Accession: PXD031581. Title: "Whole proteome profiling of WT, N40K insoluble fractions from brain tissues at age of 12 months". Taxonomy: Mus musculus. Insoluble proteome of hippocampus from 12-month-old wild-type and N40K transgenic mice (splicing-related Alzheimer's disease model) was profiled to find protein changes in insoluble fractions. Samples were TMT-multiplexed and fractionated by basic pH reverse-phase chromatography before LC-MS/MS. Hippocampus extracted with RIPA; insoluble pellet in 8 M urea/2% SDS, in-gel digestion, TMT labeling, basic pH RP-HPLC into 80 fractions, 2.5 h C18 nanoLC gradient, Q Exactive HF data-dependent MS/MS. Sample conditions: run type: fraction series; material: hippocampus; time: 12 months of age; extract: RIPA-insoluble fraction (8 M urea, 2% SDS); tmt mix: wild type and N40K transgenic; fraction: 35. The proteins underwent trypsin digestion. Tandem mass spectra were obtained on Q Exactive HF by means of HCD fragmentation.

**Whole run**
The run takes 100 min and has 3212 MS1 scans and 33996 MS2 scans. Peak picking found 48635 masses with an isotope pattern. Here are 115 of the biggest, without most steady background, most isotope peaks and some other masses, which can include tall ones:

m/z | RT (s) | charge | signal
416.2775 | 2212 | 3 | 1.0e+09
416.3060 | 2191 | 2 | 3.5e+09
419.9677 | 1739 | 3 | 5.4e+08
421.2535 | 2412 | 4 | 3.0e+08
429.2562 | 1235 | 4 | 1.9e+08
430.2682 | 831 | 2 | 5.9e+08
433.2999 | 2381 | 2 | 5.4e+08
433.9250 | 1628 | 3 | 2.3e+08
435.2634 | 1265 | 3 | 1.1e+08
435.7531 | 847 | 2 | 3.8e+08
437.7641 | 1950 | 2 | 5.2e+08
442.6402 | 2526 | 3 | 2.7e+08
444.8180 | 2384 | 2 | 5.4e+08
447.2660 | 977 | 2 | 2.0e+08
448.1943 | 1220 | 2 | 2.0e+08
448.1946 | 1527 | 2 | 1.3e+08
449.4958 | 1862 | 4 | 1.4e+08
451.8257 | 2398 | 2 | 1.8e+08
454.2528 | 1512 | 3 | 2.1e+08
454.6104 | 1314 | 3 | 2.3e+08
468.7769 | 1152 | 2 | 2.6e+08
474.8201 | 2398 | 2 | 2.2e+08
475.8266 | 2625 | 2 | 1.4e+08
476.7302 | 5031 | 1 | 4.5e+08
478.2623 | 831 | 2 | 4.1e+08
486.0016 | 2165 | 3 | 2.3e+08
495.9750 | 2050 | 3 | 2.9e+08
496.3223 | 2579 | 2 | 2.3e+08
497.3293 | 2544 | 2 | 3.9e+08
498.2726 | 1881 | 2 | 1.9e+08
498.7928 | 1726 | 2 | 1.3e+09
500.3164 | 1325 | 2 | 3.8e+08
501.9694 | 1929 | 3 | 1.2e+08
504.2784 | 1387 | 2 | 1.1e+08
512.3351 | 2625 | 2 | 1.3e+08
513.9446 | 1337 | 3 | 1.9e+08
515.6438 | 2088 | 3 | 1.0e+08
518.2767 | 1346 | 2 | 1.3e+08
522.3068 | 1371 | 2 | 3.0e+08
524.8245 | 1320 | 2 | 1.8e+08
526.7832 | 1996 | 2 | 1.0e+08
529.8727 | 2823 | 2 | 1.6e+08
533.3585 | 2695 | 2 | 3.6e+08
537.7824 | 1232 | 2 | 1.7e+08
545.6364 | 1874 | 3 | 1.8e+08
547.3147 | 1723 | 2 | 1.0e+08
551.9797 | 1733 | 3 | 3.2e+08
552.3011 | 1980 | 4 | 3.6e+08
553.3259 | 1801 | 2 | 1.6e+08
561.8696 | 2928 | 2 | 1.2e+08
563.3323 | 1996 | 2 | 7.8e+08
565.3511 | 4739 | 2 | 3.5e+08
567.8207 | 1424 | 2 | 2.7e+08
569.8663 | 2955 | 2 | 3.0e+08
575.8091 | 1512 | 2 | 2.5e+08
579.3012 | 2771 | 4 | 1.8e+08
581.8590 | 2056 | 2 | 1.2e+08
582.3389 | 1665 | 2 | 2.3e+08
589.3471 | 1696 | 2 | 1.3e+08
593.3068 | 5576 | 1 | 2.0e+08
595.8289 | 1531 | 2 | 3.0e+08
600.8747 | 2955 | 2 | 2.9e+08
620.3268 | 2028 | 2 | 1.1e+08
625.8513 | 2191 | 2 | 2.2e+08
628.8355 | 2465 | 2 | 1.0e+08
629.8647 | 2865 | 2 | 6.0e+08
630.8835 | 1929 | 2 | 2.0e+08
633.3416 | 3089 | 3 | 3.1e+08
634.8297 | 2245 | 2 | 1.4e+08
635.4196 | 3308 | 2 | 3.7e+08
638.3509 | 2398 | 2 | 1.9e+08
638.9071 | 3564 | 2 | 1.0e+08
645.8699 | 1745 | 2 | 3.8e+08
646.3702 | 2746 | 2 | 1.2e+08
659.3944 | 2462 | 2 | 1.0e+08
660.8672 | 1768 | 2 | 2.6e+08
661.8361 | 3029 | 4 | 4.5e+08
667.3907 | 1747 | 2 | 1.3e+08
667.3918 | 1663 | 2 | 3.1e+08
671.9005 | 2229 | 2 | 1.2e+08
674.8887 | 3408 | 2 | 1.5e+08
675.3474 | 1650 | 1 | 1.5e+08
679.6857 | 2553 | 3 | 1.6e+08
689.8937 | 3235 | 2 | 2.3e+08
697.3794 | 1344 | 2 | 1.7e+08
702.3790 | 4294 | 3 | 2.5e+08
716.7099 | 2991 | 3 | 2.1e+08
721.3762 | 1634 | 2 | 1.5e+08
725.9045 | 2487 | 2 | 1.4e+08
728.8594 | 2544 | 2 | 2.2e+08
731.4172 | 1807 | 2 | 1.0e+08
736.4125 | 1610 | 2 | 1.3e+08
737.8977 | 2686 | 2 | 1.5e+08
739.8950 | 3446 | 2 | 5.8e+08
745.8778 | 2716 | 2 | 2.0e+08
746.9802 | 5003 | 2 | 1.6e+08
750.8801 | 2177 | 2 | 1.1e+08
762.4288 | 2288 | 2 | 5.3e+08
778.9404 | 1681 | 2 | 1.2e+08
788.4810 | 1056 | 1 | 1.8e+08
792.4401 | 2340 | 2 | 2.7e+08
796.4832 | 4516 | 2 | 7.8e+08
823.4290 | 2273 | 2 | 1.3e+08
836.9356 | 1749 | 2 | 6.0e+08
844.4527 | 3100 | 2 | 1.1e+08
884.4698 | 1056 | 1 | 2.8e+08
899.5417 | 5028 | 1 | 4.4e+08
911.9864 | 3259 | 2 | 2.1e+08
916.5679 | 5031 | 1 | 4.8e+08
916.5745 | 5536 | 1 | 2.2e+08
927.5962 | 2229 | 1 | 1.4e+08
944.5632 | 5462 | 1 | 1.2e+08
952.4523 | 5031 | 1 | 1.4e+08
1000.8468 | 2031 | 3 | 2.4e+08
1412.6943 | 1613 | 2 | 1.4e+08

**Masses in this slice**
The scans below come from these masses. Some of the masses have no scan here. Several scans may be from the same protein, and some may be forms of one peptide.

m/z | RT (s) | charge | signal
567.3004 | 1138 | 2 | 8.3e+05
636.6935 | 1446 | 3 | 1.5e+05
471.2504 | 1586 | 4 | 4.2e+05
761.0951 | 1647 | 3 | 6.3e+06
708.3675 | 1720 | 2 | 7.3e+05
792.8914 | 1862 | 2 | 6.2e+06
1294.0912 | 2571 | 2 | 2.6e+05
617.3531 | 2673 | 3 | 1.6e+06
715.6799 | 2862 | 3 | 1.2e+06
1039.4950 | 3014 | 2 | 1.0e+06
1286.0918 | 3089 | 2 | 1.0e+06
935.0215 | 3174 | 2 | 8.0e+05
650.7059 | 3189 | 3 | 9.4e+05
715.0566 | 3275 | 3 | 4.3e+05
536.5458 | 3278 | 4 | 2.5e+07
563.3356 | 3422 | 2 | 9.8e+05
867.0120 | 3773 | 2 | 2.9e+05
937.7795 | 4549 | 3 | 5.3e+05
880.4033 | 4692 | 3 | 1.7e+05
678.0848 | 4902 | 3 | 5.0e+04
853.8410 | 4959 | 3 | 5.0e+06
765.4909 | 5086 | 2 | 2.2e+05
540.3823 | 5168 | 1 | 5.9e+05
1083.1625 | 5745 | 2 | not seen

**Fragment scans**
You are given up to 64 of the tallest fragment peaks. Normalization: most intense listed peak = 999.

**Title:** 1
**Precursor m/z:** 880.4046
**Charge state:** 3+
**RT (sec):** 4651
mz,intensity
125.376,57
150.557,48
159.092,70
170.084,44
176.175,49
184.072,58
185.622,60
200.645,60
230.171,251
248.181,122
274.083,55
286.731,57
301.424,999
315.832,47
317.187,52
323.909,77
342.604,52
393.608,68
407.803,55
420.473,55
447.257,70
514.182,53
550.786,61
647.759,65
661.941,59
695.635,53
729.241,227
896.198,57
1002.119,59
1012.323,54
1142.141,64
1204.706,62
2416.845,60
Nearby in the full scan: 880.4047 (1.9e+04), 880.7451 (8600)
Top candidate: unassigned

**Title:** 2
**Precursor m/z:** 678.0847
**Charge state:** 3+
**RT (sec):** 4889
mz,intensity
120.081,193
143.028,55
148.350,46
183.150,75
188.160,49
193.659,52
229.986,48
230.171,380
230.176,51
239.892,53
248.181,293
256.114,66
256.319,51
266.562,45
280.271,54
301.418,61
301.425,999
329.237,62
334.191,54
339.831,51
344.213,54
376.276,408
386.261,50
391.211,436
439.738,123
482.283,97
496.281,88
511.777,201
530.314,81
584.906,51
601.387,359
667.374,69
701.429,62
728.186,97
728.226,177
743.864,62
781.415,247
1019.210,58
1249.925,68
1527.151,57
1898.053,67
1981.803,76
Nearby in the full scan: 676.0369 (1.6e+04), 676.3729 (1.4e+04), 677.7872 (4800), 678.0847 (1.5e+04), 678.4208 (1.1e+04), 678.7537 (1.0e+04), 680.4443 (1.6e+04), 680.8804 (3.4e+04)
Top candidate: [+229.1629]-NVSHNPLLLLTPQK[+229.1629] [confident]
Source protein: Cytosolic phospholipase A2 (Pla2g4a, P47713)
Annotated peaks:
391.21: b5++
376.28: y1
230.17: intact tag
601.39: y3
781.42: b5
439.74: b6++
496.28: b7++
530.31: b3
667.37: b4
334.19: b4++
344.21: b1

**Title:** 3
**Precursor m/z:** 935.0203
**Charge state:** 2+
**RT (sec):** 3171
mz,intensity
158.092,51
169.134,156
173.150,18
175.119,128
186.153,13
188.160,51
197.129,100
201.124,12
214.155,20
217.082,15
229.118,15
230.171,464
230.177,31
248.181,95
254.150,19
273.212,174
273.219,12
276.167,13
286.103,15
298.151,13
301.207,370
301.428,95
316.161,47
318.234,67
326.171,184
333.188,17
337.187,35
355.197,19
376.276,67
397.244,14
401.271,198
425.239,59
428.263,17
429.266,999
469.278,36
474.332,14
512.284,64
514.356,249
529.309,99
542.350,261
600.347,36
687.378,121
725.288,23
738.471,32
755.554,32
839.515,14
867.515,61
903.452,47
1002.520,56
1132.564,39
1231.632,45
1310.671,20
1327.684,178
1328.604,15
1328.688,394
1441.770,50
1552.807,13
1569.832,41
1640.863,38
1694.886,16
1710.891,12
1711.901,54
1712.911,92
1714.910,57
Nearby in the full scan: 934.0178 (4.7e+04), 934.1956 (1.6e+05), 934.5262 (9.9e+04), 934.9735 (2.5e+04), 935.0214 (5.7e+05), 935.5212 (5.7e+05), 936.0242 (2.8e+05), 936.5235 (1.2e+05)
Top candidate: [+229.1629]-AQIPVEVSESAPVGTR [confident]
Source protein: Protocadherin-8 (Pcdh8, Q7TSK3)
Annotated peaks:
429.27: b2
230.17: intact tag
301.21: b1
542.35: b3
514.36: a3
401.27: a2
326.17: int. PVE
1327.68: y13
273.21: a1
169.13: int. PV-CO
175.12: y1
687.38: y7
197.13: int. PV
529.31: y5
512.28: y5-NH3
867.52: b6
425.24: int. PVEV
1002.52: y10
158.09: y1-NH3
903.45: y9
316.16: y3-NH3
600.35: y6
738.47: b5
254.15: int. PVG
355.20: int. SAPV
333.19: y3
229.12: int. VE
217.08: int. SE
839.52: a6
276.17: y2
201.12: int. VE-CO

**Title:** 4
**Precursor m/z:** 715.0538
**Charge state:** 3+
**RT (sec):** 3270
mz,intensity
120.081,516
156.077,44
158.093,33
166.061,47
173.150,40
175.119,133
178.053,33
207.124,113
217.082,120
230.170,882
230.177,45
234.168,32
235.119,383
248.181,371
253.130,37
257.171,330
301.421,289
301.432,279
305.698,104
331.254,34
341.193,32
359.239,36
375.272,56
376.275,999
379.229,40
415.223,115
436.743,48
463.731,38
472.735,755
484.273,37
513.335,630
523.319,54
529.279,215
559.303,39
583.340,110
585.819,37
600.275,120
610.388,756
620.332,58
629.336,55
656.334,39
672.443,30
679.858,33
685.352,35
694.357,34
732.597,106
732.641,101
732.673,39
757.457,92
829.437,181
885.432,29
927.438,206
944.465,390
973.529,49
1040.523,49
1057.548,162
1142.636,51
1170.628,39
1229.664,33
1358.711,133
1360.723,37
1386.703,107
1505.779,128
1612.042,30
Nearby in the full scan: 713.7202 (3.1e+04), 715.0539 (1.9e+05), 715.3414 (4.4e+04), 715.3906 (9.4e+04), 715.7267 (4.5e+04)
Top candidate: [+229.1629]-DRVNDDLISEFPHK[+229.1629] [probable]
Source protein: Disks large homolog 3 (Dlg3, P70175)
Annotated peaks:
376.28: y1
230.17: intact tag
610.39: y3
472.74: b6++
513.34: y2
120.08: Imm-F
944.47: b6
235.12: int. PH
257.17: y2++
529.28: b7++
927.44: b6-NH3
829.44: b5
1057.55: b7
1358.71: a10
217.08: int. SE
415.22: b5++
207.12: int. PH-CO
583.34: b3-NH3
1386.70: b10
305.70: y3++
757.46: y4
620.33: b9-H2O++
629.34: b9++
1142.64: a8
973.53: y6
1040.52: b7-NH3
379.23: y4++
1170.63: b8
463.73: b6-H2O++
585.82: b8++
484.27: b2-NH3

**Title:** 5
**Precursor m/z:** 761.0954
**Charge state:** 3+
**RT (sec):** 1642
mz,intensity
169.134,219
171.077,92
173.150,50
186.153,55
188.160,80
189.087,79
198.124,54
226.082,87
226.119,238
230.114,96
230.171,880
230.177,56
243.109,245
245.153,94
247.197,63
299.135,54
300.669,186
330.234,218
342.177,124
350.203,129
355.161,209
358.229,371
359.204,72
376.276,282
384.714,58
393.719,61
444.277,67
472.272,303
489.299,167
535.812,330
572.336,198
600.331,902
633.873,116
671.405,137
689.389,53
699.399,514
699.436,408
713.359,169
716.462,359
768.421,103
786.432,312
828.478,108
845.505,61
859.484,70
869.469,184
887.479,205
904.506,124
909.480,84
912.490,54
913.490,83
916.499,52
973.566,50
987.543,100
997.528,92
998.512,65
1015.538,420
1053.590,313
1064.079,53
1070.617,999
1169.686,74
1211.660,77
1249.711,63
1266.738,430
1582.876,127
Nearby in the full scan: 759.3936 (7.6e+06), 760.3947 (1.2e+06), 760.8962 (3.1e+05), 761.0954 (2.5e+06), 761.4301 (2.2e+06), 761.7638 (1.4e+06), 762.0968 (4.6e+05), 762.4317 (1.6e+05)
Top candidate: [+229.1629]-QNQVSTQPVPQEPSRK[+229.1629] [confident]
Source protein: Catenin delta-2 (Ctnnd2, O35927)
Annotated peaks:
1070.62: y7
600.33: b3
230.17: intact tag
699.40: b4
1266.74: y9
1015.54: b7
699.44: y4-NH3
358.23: b1
716.46: y4
535.81: y7++
1053.59: y7-NH3
786.43: b5
472.27: b2
376.28: y1
243.11: int. NQ
226.12: int. QP
330.23: a1
355.16: int. PQE
887.48: b6
572.34: a3
869.47: b6-H2O
671.41: a4
1582.88: y12
342.18: int. NQV
633.87: y9++
828.48: y5-NH3
768.42: b5-H2O
987.54: a7
230.11: int. TQ
997.53: b7-H2O
171.08: int. ST-H2O
189.09: int. ST
1211.66: b9
1169.69: y8
859.48: a6
444.28: a2
998.51: b7-NH3
1249.71: y9-NH3
845.51: y5
198.12: int. QP-CO
689.39: y10-NH3++
973.57: y6

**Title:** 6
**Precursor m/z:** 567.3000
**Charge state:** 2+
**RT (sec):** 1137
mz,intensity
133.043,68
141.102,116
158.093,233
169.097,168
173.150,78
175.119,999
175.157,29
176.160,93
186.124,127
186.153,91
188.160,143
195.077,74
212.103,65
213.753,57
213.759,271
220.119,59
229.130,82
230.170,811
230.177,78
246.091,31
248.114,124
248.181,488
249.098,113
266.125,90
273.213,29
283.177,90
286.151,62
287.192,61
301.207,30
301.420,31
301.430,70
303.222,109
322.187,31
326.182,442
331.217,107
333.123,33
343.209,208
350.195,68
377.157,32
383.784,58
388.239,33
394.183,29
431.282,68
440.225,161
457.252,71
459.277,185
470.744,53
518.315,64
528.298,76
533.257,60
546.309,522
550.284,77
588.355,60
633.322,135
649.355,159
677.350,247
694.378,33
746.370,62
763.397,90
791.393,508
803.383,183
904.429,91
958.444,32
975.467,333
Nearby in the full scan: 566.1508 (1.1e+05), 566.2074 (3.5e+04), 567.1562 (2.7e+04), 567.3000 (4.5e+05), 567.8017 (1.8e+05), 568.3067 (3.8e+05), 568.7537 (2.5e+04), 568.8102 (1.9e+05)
Top candidate: [+229.1629]-TGASMNPAR [confident]
Source protein: Aquaporin-4 (Aqp4, P55088)
Annotated peaks:
175.12: y1
230.17: intact tag
546.31: b4
791.39: b6
326.18: y3-NH3
677.35: b5
158.09: y1-NH3
343.21: y3
459.28: b3
803.38: y8
169.10: int. PA
440.23: y4-NH3
649.36: a5
141.10: int. PA-CO
303.22: a1
331.22: b1
763.40: a6
229.13: y4++
528.30: b4-H2O
457.25: y4
431.28: a3
212.10: int. NP
518.32: a4
388.24: b2
333.12: int. SMN
246.09: int. MN

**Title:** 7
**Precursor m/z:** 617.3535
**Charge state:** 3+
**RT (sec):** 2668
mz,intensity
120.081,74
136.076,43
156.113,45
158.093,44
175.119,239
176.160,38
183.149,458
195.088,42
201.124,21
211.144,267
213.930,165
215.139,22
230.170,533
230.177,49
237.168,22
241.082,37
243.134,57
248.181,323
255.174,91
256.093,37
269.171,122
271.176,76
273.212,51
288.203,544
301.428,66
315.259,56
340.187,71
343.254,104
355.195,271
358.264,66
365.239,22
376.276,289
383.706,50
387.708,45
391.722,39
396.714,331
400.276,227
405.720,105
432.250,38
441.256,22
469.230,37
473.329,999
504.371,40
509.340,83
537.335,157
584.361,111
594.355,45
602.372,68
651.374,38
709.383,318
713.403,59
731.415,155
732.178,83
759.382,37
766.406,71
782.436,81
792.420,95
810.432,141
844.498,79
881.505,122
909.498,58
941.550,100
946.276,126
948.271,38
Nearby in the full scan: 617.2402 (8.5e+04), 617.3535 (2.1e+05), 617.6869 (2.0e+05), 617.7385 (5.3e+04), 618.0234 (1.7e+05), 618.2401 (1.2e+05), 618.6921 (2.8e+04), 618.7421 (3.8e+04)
Top candidate: [+229.1629]-LGHGDTVPLEEPK[+229.1629] [confident]
Source protein: E3 ubiquitin-protein ligase HERC2 (Herc2, Q4U2R1)
Annotated peaks:
473.33: y2
230.17: intact tag
183.15: int. PL-CO
396.71: b6-H2O++
709.38: b5
376.28: y1
355.20: b5++
211.14: int. PL
400.28: b2
537.34: b3
731.42: y4
810.43: b6
269.17: b3++
881.51: a7
584.36: y3-H2O
405.72: b6++
343.25: b1
941.55: y6
792.42: b6-H2O
509.34: a3
782.44: a6
844.50: y5
340.19: int. PLE
602.37: y3
358.26: y1-H2O
713.40: y4-H2O
909.50: b7
243.13: int. LE
315.26: a1
594.36: b4
195.09: int. GH
469.23: int. PLEE
215.14: int. LE-CO
237.17: y2++
201.12: int. TV

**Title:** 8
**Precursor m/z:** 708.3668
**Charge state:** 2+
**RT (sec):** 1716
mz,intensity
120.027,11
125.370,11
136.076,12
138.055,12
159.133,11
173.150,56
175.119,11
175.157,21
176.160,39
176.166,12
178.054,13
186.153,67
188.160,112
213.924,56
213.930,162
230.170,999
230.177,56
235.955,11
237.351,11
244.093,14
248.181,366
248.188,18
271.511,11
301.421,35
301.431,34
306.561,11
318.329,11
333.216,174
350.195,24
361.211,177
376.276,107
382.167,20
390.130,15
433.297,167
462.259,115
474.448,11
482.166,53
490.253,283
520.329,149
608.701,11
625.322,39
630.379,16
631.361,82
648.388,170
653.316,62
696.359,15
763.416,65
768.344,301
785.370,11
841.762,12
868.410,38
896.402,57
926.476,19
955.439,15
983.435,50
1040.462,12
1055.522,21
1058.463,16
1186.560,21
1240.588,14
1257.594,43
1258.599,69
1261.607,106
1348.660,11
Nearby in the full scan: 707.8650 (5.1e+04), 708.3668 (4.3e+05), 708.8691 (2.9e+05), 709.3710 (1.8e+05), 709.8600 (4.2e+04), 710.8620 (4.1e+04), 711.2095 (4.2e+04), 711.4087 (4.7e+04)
Top candidate: [+229.1629]-MEYDQSGK[+229.1629] [confident]
Source protein: Teneurin-1 (Tenm1, Q9WTS4)
Annotated peaks:
230.17: intact tag
768.34: b4
490.25: b2
361.21: b1
333.22: a1
648.39: y4
433.30: y2
520.33: y3
462.26: a2
376.28: y1
631.36: y4-NH3
763.42: y5
653.32: b3
896.40: b5
983.44: b6
625.32: a3
868.41: a5
1055.52: y7
926.48: y6
630.38: y4-H2O
955.44: a6
244.09: int. DQ
136.08: Imm-Y
1040.46: b7

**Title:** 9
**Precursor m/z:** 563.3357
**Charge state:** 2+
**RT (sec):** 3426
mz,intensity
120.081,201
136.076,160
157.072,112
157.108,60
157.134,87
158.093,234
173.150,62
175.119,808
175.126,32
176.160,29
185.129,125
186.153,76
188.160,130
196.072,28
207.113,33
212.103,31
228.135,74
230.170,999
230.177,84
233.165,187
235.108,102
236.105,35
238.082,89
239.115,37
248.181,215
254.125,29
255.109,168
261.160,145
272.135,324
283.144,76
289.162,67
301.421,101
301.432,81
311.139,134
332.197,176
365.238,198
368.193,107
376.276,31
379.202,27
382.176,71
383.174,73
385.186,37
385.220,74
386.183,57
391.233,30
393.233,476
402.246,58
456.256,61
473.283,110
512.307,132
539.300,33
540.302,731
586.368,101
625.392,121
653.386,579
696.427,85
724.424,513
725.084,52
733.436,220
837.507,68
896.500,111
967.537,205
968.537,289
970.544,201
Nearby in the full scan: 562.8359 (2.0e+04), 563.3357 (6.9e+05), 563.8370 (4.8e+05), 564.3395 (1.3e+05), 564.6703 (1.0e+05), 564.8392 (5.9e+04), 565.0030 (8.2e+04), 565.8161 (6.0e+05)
Top candidate: [+229.1629]-YFIALNR [confident]
Source protein: E3 ubiquitin-protein ligase HERC2 (Herc2, Q4U2R1)
Annotated peaks:
230.17: intact tag
175.12: y1
540.30: b2
653.39: b3
724.42: b4
393.23: b1
272.14: y2-NH3
158.09: y1-NH3
733.44: y6
120.08: Imm-F
365.24: a1
233.17: int. FI-CO
332.20: int. FIA
136.08: Imm-Y
261.16: int. FI
512.31: a2
185.13: int. IA
625.39: a3
473.28: y4
586.37: y5
157.13: int. IA-CO
696.43: a4
385.22: y3-NH3
228.14: int. LN
837.51: b5
289.16: y2
456.26: y4-NH3
157.11: y1-H2O
402.25: y3

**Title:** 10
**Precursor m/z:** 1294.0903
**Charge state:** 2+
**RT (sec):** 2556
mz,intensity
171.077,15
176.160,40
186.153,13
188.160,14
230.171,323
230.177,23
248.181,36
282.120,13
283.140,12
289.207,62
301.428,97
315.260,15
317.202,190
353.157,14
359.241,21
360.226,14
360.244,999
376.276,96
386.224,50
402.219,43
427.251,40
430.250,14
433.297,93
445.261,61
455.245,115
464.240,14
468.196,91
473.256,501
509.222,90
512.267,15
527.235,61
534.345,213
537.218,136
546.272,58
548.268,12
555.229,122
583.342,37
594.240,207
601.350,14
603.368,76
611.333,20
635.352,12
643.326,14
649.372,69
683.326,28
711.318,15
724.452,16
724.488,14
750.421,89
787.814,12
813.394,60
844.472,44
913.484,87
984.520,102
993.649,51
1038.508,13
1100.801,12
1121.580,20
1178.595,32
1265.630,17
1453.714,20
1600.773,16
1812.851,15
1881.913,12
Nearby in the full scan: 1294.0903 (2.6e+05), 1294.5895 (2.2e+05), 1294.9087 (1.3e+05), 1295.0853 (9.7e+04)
Top candidate: [+229.1629]-SC[+47.9847]SGVM[+15.9949]EFSTSGHAYTDTGK[+229.1629] [probable]
Source protein: a variant or close relative of Non-selective voltage-gated ion channel VDAC3 (Vdac3, Q60931)
Annotated peaks:
230.17: intact tag
534.35: y3
594.24: b4-H2O
317.20: b1
537.22: b3-H2O
555.23: b3
984.52: y7
376.28: y1
433.30: y2
468.20: b2
750.42: y5
913.48: y6
649.37: y4
289.21: a1
527.24: a3
1178.60: y9
683.33: a5
1453.71: y12
1121.58: y8
1265.63: y10
1600.77: y13
711.32: b5
1812.85: y15-CH4SO
353.16: int. SGHA
282.12: int. SGH

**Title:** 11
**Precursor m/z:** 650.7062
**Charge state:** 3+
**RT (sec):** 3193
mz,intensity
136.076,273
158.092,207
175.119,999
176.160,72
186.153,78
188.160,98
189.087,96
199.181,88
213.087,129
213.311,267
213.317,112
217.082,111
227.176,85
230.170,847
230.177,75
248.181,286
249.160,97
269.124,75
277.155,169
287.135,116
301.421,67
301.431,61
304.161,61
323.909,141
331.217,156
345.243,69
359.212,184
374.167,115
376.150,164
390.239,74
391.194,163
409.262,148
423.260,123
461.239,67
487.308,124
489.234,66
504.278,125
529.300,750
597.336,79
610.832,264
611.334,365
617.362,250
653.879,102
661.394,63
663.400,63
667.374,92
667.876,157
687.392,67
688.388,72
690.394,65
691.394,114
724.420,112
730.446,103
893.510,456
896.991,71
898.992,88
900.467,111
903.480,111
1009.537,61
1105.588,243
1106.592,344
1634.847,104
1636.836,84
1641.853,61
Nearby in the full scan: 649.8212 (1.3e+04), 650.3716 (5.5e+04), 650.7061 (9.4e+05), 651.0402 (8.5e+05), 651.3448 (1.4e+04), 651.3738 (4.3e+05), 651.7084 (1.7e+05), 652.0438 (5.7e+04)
Top candidate: [+229.1629]-EK[+229.1629]EPDYILLSER [confident]
Source protein: Double-stranded RNA-binding protein Staufen homolog 2 (Stau2, Q8CJ67)
Annotated peaks:
175.12: y1
230.17: intact tag
529.30: b5++
893.51: y7
611.33: b6++ isotope
136.08: Imm-Y
610.83: b6++
617.36: y5
1105.59: y9
158.09: y1-NH3
359.21: b1
277.16: int. YI
376.15: int. PDY
391.19: y3
331.22: a1
213.09: int. PD
504.28: y4
487.31: int. K[+229.1629]E
423.26: b3++
287.14: y2-NH3
374.17: y3-NH3
217.08: int. SE
730.45: y6
249.16: int. YI-CO
189.09: int. SE-CO
667.37: b7++
199.18: int. IL-CO
227.18: int. IL
390.24: int. YIL
489.23: int. PDYI
304.16: y2

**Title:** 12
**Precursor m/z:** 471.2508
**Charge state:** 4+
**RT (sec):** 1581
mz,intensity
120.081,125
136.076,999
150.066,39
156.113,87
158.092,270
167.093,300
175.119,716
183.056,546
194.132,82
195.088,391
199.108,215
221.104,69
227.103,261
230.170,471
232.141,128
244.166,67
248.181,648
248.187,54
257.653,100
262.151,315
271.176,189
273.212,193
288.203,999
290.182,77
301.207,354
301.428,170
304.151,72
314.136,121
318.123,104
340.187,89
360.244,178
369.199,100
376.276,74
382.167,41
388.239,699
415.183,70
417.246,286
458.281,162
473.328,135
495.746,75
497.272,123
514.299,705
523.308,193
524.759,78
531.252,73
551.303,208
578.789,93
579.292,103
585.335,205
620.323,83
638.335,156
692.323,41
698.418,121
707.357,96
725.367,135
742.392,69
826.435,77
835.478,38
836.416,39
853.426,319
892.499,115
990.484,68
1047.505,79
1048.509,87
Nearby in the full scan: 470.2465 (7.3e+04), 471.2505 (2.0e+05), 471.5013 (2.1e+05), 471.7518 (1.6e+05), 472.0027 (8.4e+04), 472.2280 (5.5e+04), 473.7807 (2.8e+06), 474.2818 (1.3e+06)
Top candidate: [+229.1629]-ASYSSQHGHLAPELR [confident]
Source protein: Catenin delta-2 (Ctnnd2, O35927)
Annotated peaks:
288.20: y2
136.08: Imm-Y
175.12: y1
514.30: y4
388.24: b2
230.17: intact tag
195.09: int. HG
301.21: b1
853.43: b6
167.09: int. HG-CO
417.25: y3
158.09: y1-NH3
227.10: int. PE
199.11: int. PE-CO
551.30: b3
585.34: y5
523.31: a3
273.21: a1
271.18: y2-NH3
360.24: a2
638.34: b4
725.37: b5
497.27: y4-NH3
698.42: y6
892.50: y8
257.65: y4++
707.36: b5-H2O
340.19: int. PEL
1048.51: b8 isotope
620.32: b4-H2O
1047.51: b8
495.75: b7++
990.48: b7
835.48: y7

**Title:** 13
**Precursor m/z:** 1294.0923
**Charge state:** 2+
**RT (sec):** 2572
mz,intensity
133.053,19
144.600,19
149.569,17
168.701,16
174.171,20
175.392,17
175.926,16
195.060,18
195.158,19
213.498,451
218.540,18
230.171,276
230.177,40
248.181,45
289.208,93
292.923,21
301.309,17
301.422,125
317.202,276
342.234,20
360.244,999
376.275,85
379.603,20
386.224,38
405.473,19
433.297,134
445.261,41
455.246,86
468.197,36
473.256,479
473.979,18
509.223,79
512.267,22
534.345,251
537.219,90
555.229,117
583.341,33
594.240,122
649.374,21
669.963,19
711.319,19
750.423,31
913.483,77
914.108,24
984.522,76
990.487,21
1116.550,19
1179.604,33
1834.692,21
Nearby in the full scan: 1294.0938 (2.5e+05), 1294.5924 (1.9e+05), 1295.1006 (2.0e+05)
The same precursor as scan 10 and at about the same time. Shared peaks include that scan's b5, y1, y2, y3, y4, y5, y6 and y7.
Top candidate: [+229.1629]-SC[+47.9847]SGVM[+15.9949]EFSTSGHAYTDTGK[+229.1629] [probable]
Source protein: a variant or close relative of Non-selective voltage-gated ion channel VDAC3 (Vdac3, Q60931)
Annotated peaks:
230.17: intact tag
317.20: b1
534.35: y3
433.30: y2
594.24: b4-H2O
555.23: b3
289.21: a1
537.22: b3-H2O
376.28: y1
913.48: y6
984.52: y7
468.20: b2
750.42: y5
649.37: y4
711.32: b5

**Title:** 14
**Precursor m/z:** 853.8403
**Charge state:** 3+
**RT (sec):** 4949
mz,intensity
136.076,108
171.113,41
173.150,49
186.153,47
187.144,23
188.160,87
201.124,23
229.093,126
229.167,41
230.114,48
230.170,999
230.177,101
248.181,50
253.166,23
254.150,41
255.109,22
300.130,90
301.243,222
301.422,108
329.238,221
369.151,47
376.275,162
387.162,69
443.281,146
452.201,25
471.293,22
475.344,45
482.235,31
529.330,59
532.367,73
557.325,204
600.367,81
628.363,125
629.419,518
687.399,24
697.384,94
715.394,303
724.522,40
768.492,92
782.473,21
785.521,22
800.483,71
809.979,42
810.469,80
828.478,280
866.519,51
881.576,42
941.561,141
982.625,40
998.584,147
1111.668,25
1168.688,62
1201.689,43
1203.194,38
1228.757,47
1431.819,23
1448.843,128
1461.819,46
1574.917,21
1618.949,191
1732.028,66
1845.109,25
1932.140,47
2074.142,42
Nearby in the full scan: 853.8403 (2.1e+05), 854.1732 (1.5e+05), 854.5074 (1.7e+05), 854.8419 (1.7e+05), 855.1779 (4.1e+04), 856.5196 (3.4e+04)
Top candidate: [+229.1629]-VNNASLIGLGYTQTLRPGVK[+229.1629] [confident]
Source protein: Non-selective voltage-gated ion channel VDAC3 (Vdac3, Q60931)
Annotated peaks:
230.17: intact tag
629.42: y4
715.39: b5
828.48: b6
301.24: a1
329.24: b1
557.33: b3
1618.95: y13
376.28: y1
998.58: b8
443.28: b2
941.56: b7
1448.84: y11
229.09: int. NN
628.36: b4
136.08: Imm-Y
697.38: b5-H2O
768.49: y5-NH3
300.13: int. NNA
600.37: a4
810.47: b6-H2O
532.37: y3
800.48: a6
387.16: int. NNAS
1732.03: y14
1168.69: b10
529.33: a3
866.52: y14++
230.11: int. TQ
1228.76: y9
1932.14: y16
475.34: y2
809.98: y13++
881.58: y6-NH3
254.15: int. PGV
171.11: int. IG
982.63: y7-NH3
1111.67: b9
1845.11: y15
687.40: a5
201.12: int. SL
1431.82: y11-NH3
785.52: y5

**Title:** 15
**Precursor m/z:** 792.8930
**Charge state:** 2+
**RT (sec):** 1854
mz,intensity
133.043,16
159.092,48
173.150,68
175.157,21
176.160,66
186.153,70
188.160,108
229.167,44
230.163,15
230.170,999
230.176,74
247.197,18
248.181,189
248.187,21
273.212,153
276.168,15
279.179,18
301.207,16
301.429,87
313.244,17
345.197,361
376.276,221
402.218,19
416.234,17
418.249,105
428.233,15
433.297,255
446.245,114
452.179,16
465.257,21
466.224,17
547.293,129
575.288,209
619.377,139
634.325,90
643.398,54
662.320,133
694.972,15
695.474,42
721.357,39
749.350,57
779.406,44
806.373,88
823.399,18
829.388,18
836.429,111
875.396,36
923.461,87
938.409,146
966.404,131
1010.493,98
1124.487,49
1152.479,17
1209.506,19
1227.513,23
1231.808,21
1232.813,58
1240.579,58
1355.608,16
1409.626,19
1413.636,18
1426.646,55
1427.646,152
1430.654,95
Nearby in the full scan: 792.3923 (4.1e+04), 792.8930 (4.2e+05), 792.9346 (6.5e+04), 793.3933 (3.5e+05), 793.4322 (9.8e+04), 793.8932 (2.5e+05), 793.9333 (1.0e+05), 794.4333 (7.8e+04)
Top candidate: [+229.1629]-DTESSGC[+57.0215]WGK[+229.1629] [confident]
Source protein: Catenin delta-2 (Ctnnd2, O35927)
Annotated peaks:
230.17: intact tag
345.20: b1
433.30: y2
376.28: y1
575.29: b3
938.41: a7
619.38: y3
662.32: b4
966.40: b7
547.29: a3
446.25: b2
836.43: y5
418.25: a2
1010.49: y7
634.33: a4
806.37: b6
923.46: y6
1240.58: y9
749.35: b5
1124.49: a8
159.09: Imm-W
779.41: y4
721.36: a5
1209.51: b9
1152.48: b8
133.04: Imm-C(cam)
428.23: b2-H2O

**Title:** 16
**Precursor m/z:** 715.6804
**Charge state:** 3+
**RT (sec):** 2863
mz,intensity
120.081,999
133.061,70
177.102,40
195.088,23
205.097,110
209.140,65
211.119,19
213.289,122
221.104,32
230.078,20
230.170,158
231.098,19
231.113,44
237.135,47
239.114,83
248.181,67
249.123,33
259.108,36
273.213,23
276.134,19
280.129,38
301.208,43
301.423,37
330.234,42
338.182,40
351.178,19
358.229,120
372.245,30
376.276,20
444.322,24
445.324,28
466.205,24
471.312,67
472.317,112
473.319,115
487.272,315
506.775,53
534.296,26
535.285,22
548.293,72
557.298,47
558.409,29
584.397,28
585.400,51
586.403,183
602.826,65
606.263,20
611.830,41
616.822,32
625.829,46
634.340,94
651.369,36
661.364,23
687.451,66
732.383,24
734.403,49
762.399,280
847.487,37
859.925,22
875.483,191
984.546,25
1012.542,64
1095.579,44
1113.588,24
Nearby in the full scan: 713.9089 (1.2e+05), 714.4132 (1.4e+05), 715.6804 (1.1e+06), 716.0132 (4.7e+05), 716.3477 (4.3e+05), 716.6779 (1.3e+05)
Top candidate: [+229.1629]-AADFQLHTHVNDGTEFGG [confident]
Source protein: Non-selective voltage-gated ion channel VDAC3 (Vdac3, Q60931)
Annotated peaks:
120.08: Imm-F
487.27: b3
762.40: b5
875.48: b6
230.17: intact tag
205.10: int. FG
634.34: b4
239.11: int. HT
548.29: b8-H2O++
133.06: y2
209.14: int. HV-CO
1012.54: b7
506.78: b7++
734.40: a5
237.14: int. HV
557.30: b8++
625.83: b9++
1095.58: b8-H2O
301.21: b1
177.10: int. FG-CO
338.18: int. THV
280.13: y3
847.49: a6
616.82: b9-H2O++
221.10: int. HT-H2O
372.25: b2
984.55: a7
1113.59: b8
466.21: int. HVND
732.38: b11++
273.21: a1
859.93: b14-H2O++
230.08: int. ND
231.10: int. TE
351.18: int. HVN
211.12: int. HT-CO
276.13: int. FQ

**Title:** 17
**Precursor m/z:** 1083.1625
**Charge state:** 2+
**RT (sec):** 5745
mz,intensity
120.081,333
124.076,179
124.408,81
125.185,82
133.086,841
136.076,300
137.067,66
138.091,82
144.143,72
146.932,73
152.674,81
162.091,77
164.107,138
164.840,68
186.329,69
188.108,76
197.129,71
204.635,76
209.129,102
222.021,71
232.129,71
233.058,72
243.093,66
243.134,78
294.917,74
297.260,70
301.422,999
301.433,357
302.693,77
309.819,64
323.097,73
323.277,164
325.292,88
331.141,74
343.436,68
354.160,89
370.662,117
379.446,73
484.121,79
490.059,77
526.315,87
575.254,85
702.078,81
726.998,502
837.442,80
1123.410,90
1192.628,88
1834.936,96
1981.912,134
Top candidate: unidentified

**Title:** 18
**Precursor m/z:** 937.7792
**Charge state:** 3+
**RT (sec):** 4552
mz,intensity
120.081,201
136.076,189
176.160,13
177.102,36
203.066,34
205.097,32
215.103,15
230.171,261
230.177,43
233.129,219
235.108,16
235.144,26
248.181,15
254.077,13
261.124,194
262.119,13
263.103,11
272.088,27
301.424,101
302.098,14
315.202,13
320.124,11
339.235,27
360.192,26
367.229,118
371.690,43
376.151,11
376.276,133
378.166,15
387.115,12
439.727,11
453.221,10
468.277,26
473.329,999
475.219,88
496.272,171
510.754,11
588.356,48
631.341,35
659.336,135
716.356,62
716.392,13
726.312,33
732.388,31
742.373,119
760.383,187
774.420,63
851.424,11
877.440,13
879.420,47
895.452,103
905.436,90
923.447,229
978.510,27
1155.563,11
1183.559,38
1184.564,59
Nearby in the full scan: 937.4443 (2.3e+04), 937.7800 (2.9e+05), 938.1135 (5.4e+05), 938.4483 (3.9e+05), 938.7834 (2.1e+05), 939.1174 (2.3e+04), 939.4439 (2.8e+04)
Top candidate: [+229.1629]-HEYTYPYVDSSDFGFGEDPK[+229.1629] [confident]
Source protein: Sprouty-related, EVH1 domain-containing protein 2 (Spred2, Q924S7)
Annotated peaks:
473.33: y2
230.17: intact tag
923.45: b5
233.13: int. YP-CO
120.08: Imm-F
261.12: int. YP
136.08: Imm-Y
760.38: b4
496.27: b2
659.34: b3
376.28: y1
742.37: b4-H2O
367.23: b1
895.45: a5
905.44: b5-H2O
475.22: int. PYVD
774.42: y5
588.36: y3
371.69: b4-H2O++
1183.56: b7
177.10: int. FG-CO
631.34: a3
203.07: int. DS
205.10: int. FG
732.39: a4
339.24: a1
978.51: y7
360.19: int. PYV
468.28: a2
235.11: int. DF-CO
378.17: int. YVD
215.10: int. VD
302.10: int. GED
262.12: int. GFG
510.75: b6++
263.10: int. DF
1155.56: a7
320.12: int. DFG
453.22: b5-H2O++

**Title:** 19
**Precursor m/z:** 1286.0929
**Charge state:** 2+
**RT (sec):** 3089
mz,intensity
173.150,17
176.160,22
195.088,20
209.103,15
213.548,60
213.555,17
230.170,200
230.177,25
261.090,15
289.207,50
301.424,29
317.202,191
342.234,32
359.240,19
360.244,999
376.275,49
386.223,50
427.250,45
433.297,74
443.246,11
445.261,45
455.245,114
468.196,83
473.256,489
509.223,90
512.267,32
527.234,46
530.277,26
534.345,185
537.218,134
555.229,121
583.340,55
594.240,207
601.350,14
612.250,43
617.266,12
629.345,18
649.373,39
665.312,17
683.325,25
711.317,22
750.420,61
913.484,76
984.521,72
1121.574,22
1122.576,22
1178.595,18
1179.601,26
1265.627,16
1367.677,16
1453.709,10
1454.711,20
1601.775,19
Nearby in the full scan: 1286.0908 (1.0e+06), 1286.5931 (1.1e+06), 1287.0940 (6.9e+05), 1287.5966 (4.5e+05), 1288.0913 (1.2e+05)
Relative to scan 10, this peptide measures about 15.99 Da lighter. Recurring here: scan 10's y4, y5, y6, y7, y8, y9, y10 and y12.
Top candidate: [+229.1629]-SC[+47.9847]SGVMEFSTSGHAYTDTGK[+229.1629] [probable]
Source protein: a variant or close relative of Non-selective voltage-gated ion channel VDAC3 (Vdac3, Q60931)
Annotated peaks:
594.24: b4-H2O
230.17: intact tag
317.20: b1
534.35: y3
537.22: b3-H2O
555.23: b3
468.20: b2
913.48: y6
433.30: y2
984.52: y7
750.42: y5
289.21: a1
376.28: y1
527.23: a3
612.25: b4
649.37: y4
1179.60: y9 isotope
683.33: a5
711.32: b5
1122.58: y8 isotope
1121.57: y8
1178.60: y9
1265.63: y10
1453.71: y12

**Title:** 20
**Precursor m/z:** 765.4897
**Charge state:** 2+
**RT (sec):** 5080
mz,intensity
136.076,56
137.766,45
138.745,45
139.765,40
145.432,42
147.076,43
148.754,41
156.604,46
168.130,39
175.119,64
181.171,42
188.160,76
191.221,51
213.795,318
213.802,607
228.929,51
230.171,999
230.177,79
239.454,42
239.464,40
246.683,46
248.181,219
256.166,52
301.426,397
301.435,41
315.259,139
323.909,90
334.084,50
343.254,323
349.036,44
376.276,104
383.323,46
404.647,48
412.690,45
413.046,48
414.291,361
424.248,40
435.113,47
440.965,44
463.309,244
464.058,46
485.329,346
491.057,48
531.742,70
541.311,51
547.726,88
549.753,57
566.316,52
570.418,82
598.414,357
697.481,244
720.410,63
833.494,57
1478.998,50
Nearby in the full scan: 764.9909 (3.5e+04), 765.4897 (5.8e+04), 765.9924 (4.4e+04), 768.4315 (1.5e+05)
Top candidate: [+229.1629]-LAALVLQESK[+229.1629] [confident]
Source protein: FERM domain-containing protein 4B (Frmd4b, Q920B0)
Annotated peaks:
230.17: intact tag
414.29: b2
598.41: b4
485.33: b3
343.25: b1
697.48: b5
463.31: y2
315.26: a1
376.28: y1
570.42: a4
720.41: y4
833.49: y5
256.17: int. AAL

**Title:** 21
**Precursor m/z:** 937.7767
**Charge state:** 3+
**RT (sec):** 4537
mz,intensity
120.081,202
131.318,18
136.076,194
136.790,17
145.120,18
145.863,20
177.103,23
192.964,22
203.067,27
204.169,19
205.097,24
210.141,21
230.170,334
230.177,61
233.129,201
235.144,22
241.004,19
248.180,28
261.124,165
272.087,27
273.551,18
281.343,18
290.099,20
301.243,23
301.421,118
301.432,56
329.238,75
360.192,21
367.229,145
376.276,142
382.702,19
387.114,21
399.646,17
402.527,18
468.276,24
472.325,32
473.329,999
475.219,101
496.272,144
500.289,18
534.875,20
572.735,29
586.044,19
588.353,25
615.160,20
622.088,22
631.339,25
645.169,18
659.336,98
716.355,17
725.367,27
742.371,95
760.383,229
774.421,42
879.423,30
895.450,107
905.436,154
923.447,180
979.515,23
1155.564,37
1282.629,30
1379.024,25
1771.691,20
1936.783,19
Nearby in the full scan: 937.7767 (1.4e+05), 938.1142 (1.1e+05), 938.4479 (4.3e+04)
Same precursor as scan 18 and at about the same time. Recurring here: that scan's b2, b3, b4, b5, y1, y2, y3 and y5.
Top candidate: [+229.1629]-HEYTYPYVDSSDFGFGEDPK[+229.1629] [confident]
Source protein: Sprouty-related, EVH1 domain-containing protein 2 (Spred2, Q924S7)
Annotated peaks:
473.33: y2
230.17: intact tag
760.38: b4
120.08: Imm-F
233.13: int. YP-CO
136.08: Imm-Y
923.45: b5
261.12: int. YP
905.44: b5-H2O
367.23: b1
496.27: b2
376.28: y1
895.45: a5
475.22: int. PYVD
659.34: b3
742.37: b4-H2O
774.42: y5
1282.63: b8
272.09: int. DSS-H2O
203.07: int. DS
588.35: y3
631.34: a3
468.28: a2
205.10: int. FG
177.10: int. FG-CO
360.19: int. PYV
290.10: int. DSS

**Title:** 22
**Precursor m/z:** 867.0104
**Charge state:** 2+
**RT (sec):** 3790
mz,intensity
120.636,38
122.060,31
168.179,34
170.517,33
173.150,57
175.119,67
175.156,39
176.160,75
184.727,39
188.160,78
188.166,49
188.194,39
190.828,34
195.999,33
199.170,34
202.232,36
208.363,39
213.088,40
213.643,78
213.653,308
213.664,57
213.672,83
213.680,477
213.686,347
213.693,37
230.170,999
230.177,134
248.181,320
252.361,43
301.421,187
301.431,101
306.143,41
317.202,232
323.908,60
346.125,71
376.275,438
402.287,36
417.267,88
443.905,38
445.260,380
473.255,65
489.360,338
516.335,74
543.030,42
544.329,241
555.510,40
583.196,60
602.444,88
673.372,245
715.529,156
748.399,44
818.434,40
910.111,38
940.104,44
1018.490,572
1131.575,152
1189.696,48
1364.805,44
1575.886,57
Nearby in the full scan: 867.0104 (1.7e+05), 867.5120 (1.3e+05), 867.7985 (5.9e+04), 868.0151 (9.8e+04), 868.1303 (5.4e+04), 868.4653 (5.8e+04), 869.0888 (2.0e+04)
Top candidate: [+229.1629]-SQVETEDLILK[+229.1629] [confident]
Source protein: Aquaporin-4 (Aqp4, P55088)
Annotated peaks:
230.17: intact tag
1018.49: b7
376.28: y1
445.26: b2
489.36: y2
673.37: b4
544.33: b3
317.20: b1
715.53: y4
1131.58: b8
602.44: y3
417.27: a2
516.34: a3
346.13: int. TED
1189.70: y8

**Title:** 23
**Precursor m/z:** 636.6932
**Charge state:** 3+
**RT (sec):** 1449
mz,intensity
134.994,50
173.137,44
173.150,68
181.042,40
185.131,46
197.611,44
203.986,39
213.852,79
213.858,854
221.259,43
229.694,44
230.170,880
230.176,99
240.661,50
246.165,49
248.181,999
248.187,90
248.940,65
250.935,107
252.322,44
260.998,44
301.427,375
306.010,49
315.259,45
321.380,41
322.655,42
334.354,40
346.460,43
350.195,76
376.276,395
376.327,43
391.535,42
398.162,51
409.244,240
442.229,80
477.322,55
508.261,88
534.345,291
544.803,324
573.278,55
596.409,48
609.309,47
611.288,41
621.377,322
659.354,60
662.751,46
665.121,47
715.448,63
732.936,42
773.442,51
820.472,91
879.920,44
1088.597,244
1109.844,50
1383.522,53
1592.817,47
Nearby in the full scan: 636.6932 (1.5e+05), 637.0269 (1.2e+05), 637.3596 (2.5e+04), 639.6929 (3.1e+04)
Top candidate: [+229.1629]-K[+229.1629]DDGVDAQSGTK[+229.1629] [confident]
Source protein: E3 ubiquitin-protein ligase HERC2 (Herc2, Q4U2R1)
Annotated peaks:
230.17: intact tag
376.28: y1
544.80: b6++
621.38: y4
534.35: y3
1088.60: b6
409.24: b3++
820.47: y6
477.32: y2

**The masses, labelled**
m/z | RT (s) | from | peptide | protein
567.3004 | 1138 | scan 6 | [+229.1629]-TGASMNPAR | Aqp4
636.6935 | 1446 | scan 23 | [+229.1629]-K[+229.1629]DDGVDAQSGTK[+229.1629] | Herc2
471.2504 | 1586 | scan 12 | [+229.1629]-ASYSSQHGHLAPELR | Ctnnd2
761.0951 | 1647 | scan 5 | [+229.1629]-QNQVSTQPVPQEPSRK[+229.1629] | Ctnnd2
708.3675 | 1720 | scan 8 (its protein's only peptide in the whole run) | [+229.1629]-MEYDQSGK[+229.1629] | Tenm1 (rests on one peptide)
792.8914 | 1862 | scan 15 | [+229.1629]-DTESSGC[+57.0215]WGK[+229.1629] | Ctnnd2
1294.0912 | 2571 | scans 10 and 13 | [+229.1629]-SC[+47.9847]SGVM[+15.9949]EFSTSGHAYTDTGK[+229.1629] | a variant or close relative of Vdac3
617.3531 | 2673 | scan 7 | [+229.1629]-LGHGDTVPLEEPK[+229.1629] | Herc2
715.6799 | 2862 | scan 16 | [+229.1629]-AADFQLHTHVNDGTEFGG | Vdac3
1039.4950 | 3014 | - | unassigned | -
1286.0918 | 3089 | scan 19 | [+229.1629]-SC[+47.9847]SGVMEFSTSGHAYTDTGK[+229.1629] | a variant or close relative of Vdac3
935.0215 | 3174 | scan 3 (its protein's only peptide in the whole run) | [+229.1629]-AQIPVEVSESAPVGTR | Pcdh8 (rests on one peptide)
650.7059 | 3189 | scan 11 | [+229.1629]-EK[+229.1629]EPDYILLSER | Stau2
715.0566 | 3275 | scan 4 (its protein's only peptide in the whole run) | [+229.1629]-DRVNDDLISEFPHK[+229.1629] | Dlg3 (rests on one peptide)
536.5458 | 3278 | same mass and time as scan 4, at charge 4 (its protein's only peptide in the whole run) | [+229.1629]-DRVNDDLISEFPHK[+229.1629] | Dlg3 (rests on one peptide)
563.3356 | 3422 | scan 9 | [+229.1629]-YFIALNR | Herc2
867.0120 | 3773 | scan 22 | [+229.1629]-SQVETEDLILK[+229.1629] | Aqp4
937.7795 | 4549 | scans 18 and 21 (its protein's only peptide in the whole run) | [+229.1629]-HEYTYPYVDSSDFGFGEDPK[+229.1629] | Spred2 (rests on one peptide)
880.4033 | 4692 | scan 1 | unassigned | -
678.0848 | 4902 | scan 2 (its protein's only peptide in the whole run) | [+229.1629]-NVSHNPLLLLTPQK[+229.1629] | Pla2g4a (rests on one peptide)
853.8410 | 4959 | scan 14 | [+229.1629]-VNNASLIGLGYTQTLRPGVK[+229.1629] | Vdac3
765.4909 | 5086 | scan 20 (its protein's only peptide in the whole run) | [+229.1629]-LAALVLQESK[+229.1629] | Frmd4b (rests on one peptide)
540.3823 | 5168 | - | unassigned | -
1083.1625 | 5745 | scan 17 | unassigned | -

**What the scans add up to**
- Scans 5, 12 and 15: 3 peptides of Catenin delta-2 (Ctnnd2, O35927). These scans cover residues 394-408, 799-808 and 1159-1174 of its 1247 residues.
- Scans 6 and 22: 2 peptides of Aquaporin-4 (Aqp4, P55088). These scans cover residues 208-216 and 285-295 of its 323 residues.
- Scans 7, 9 and 23: 3 peptides of E3 ubiquitin-protein ligase HERC2 (Herc2, Q4U2R1). These scans cover residues 62-73, 151-157 and 528-540 of its 4836 residues.
- Scans 10, 13, 14, 16 and 19: 3 peptides of Non-selective voltage-gated ion channel VDAC3 (Vdac3, Q60931) or of its close relatives.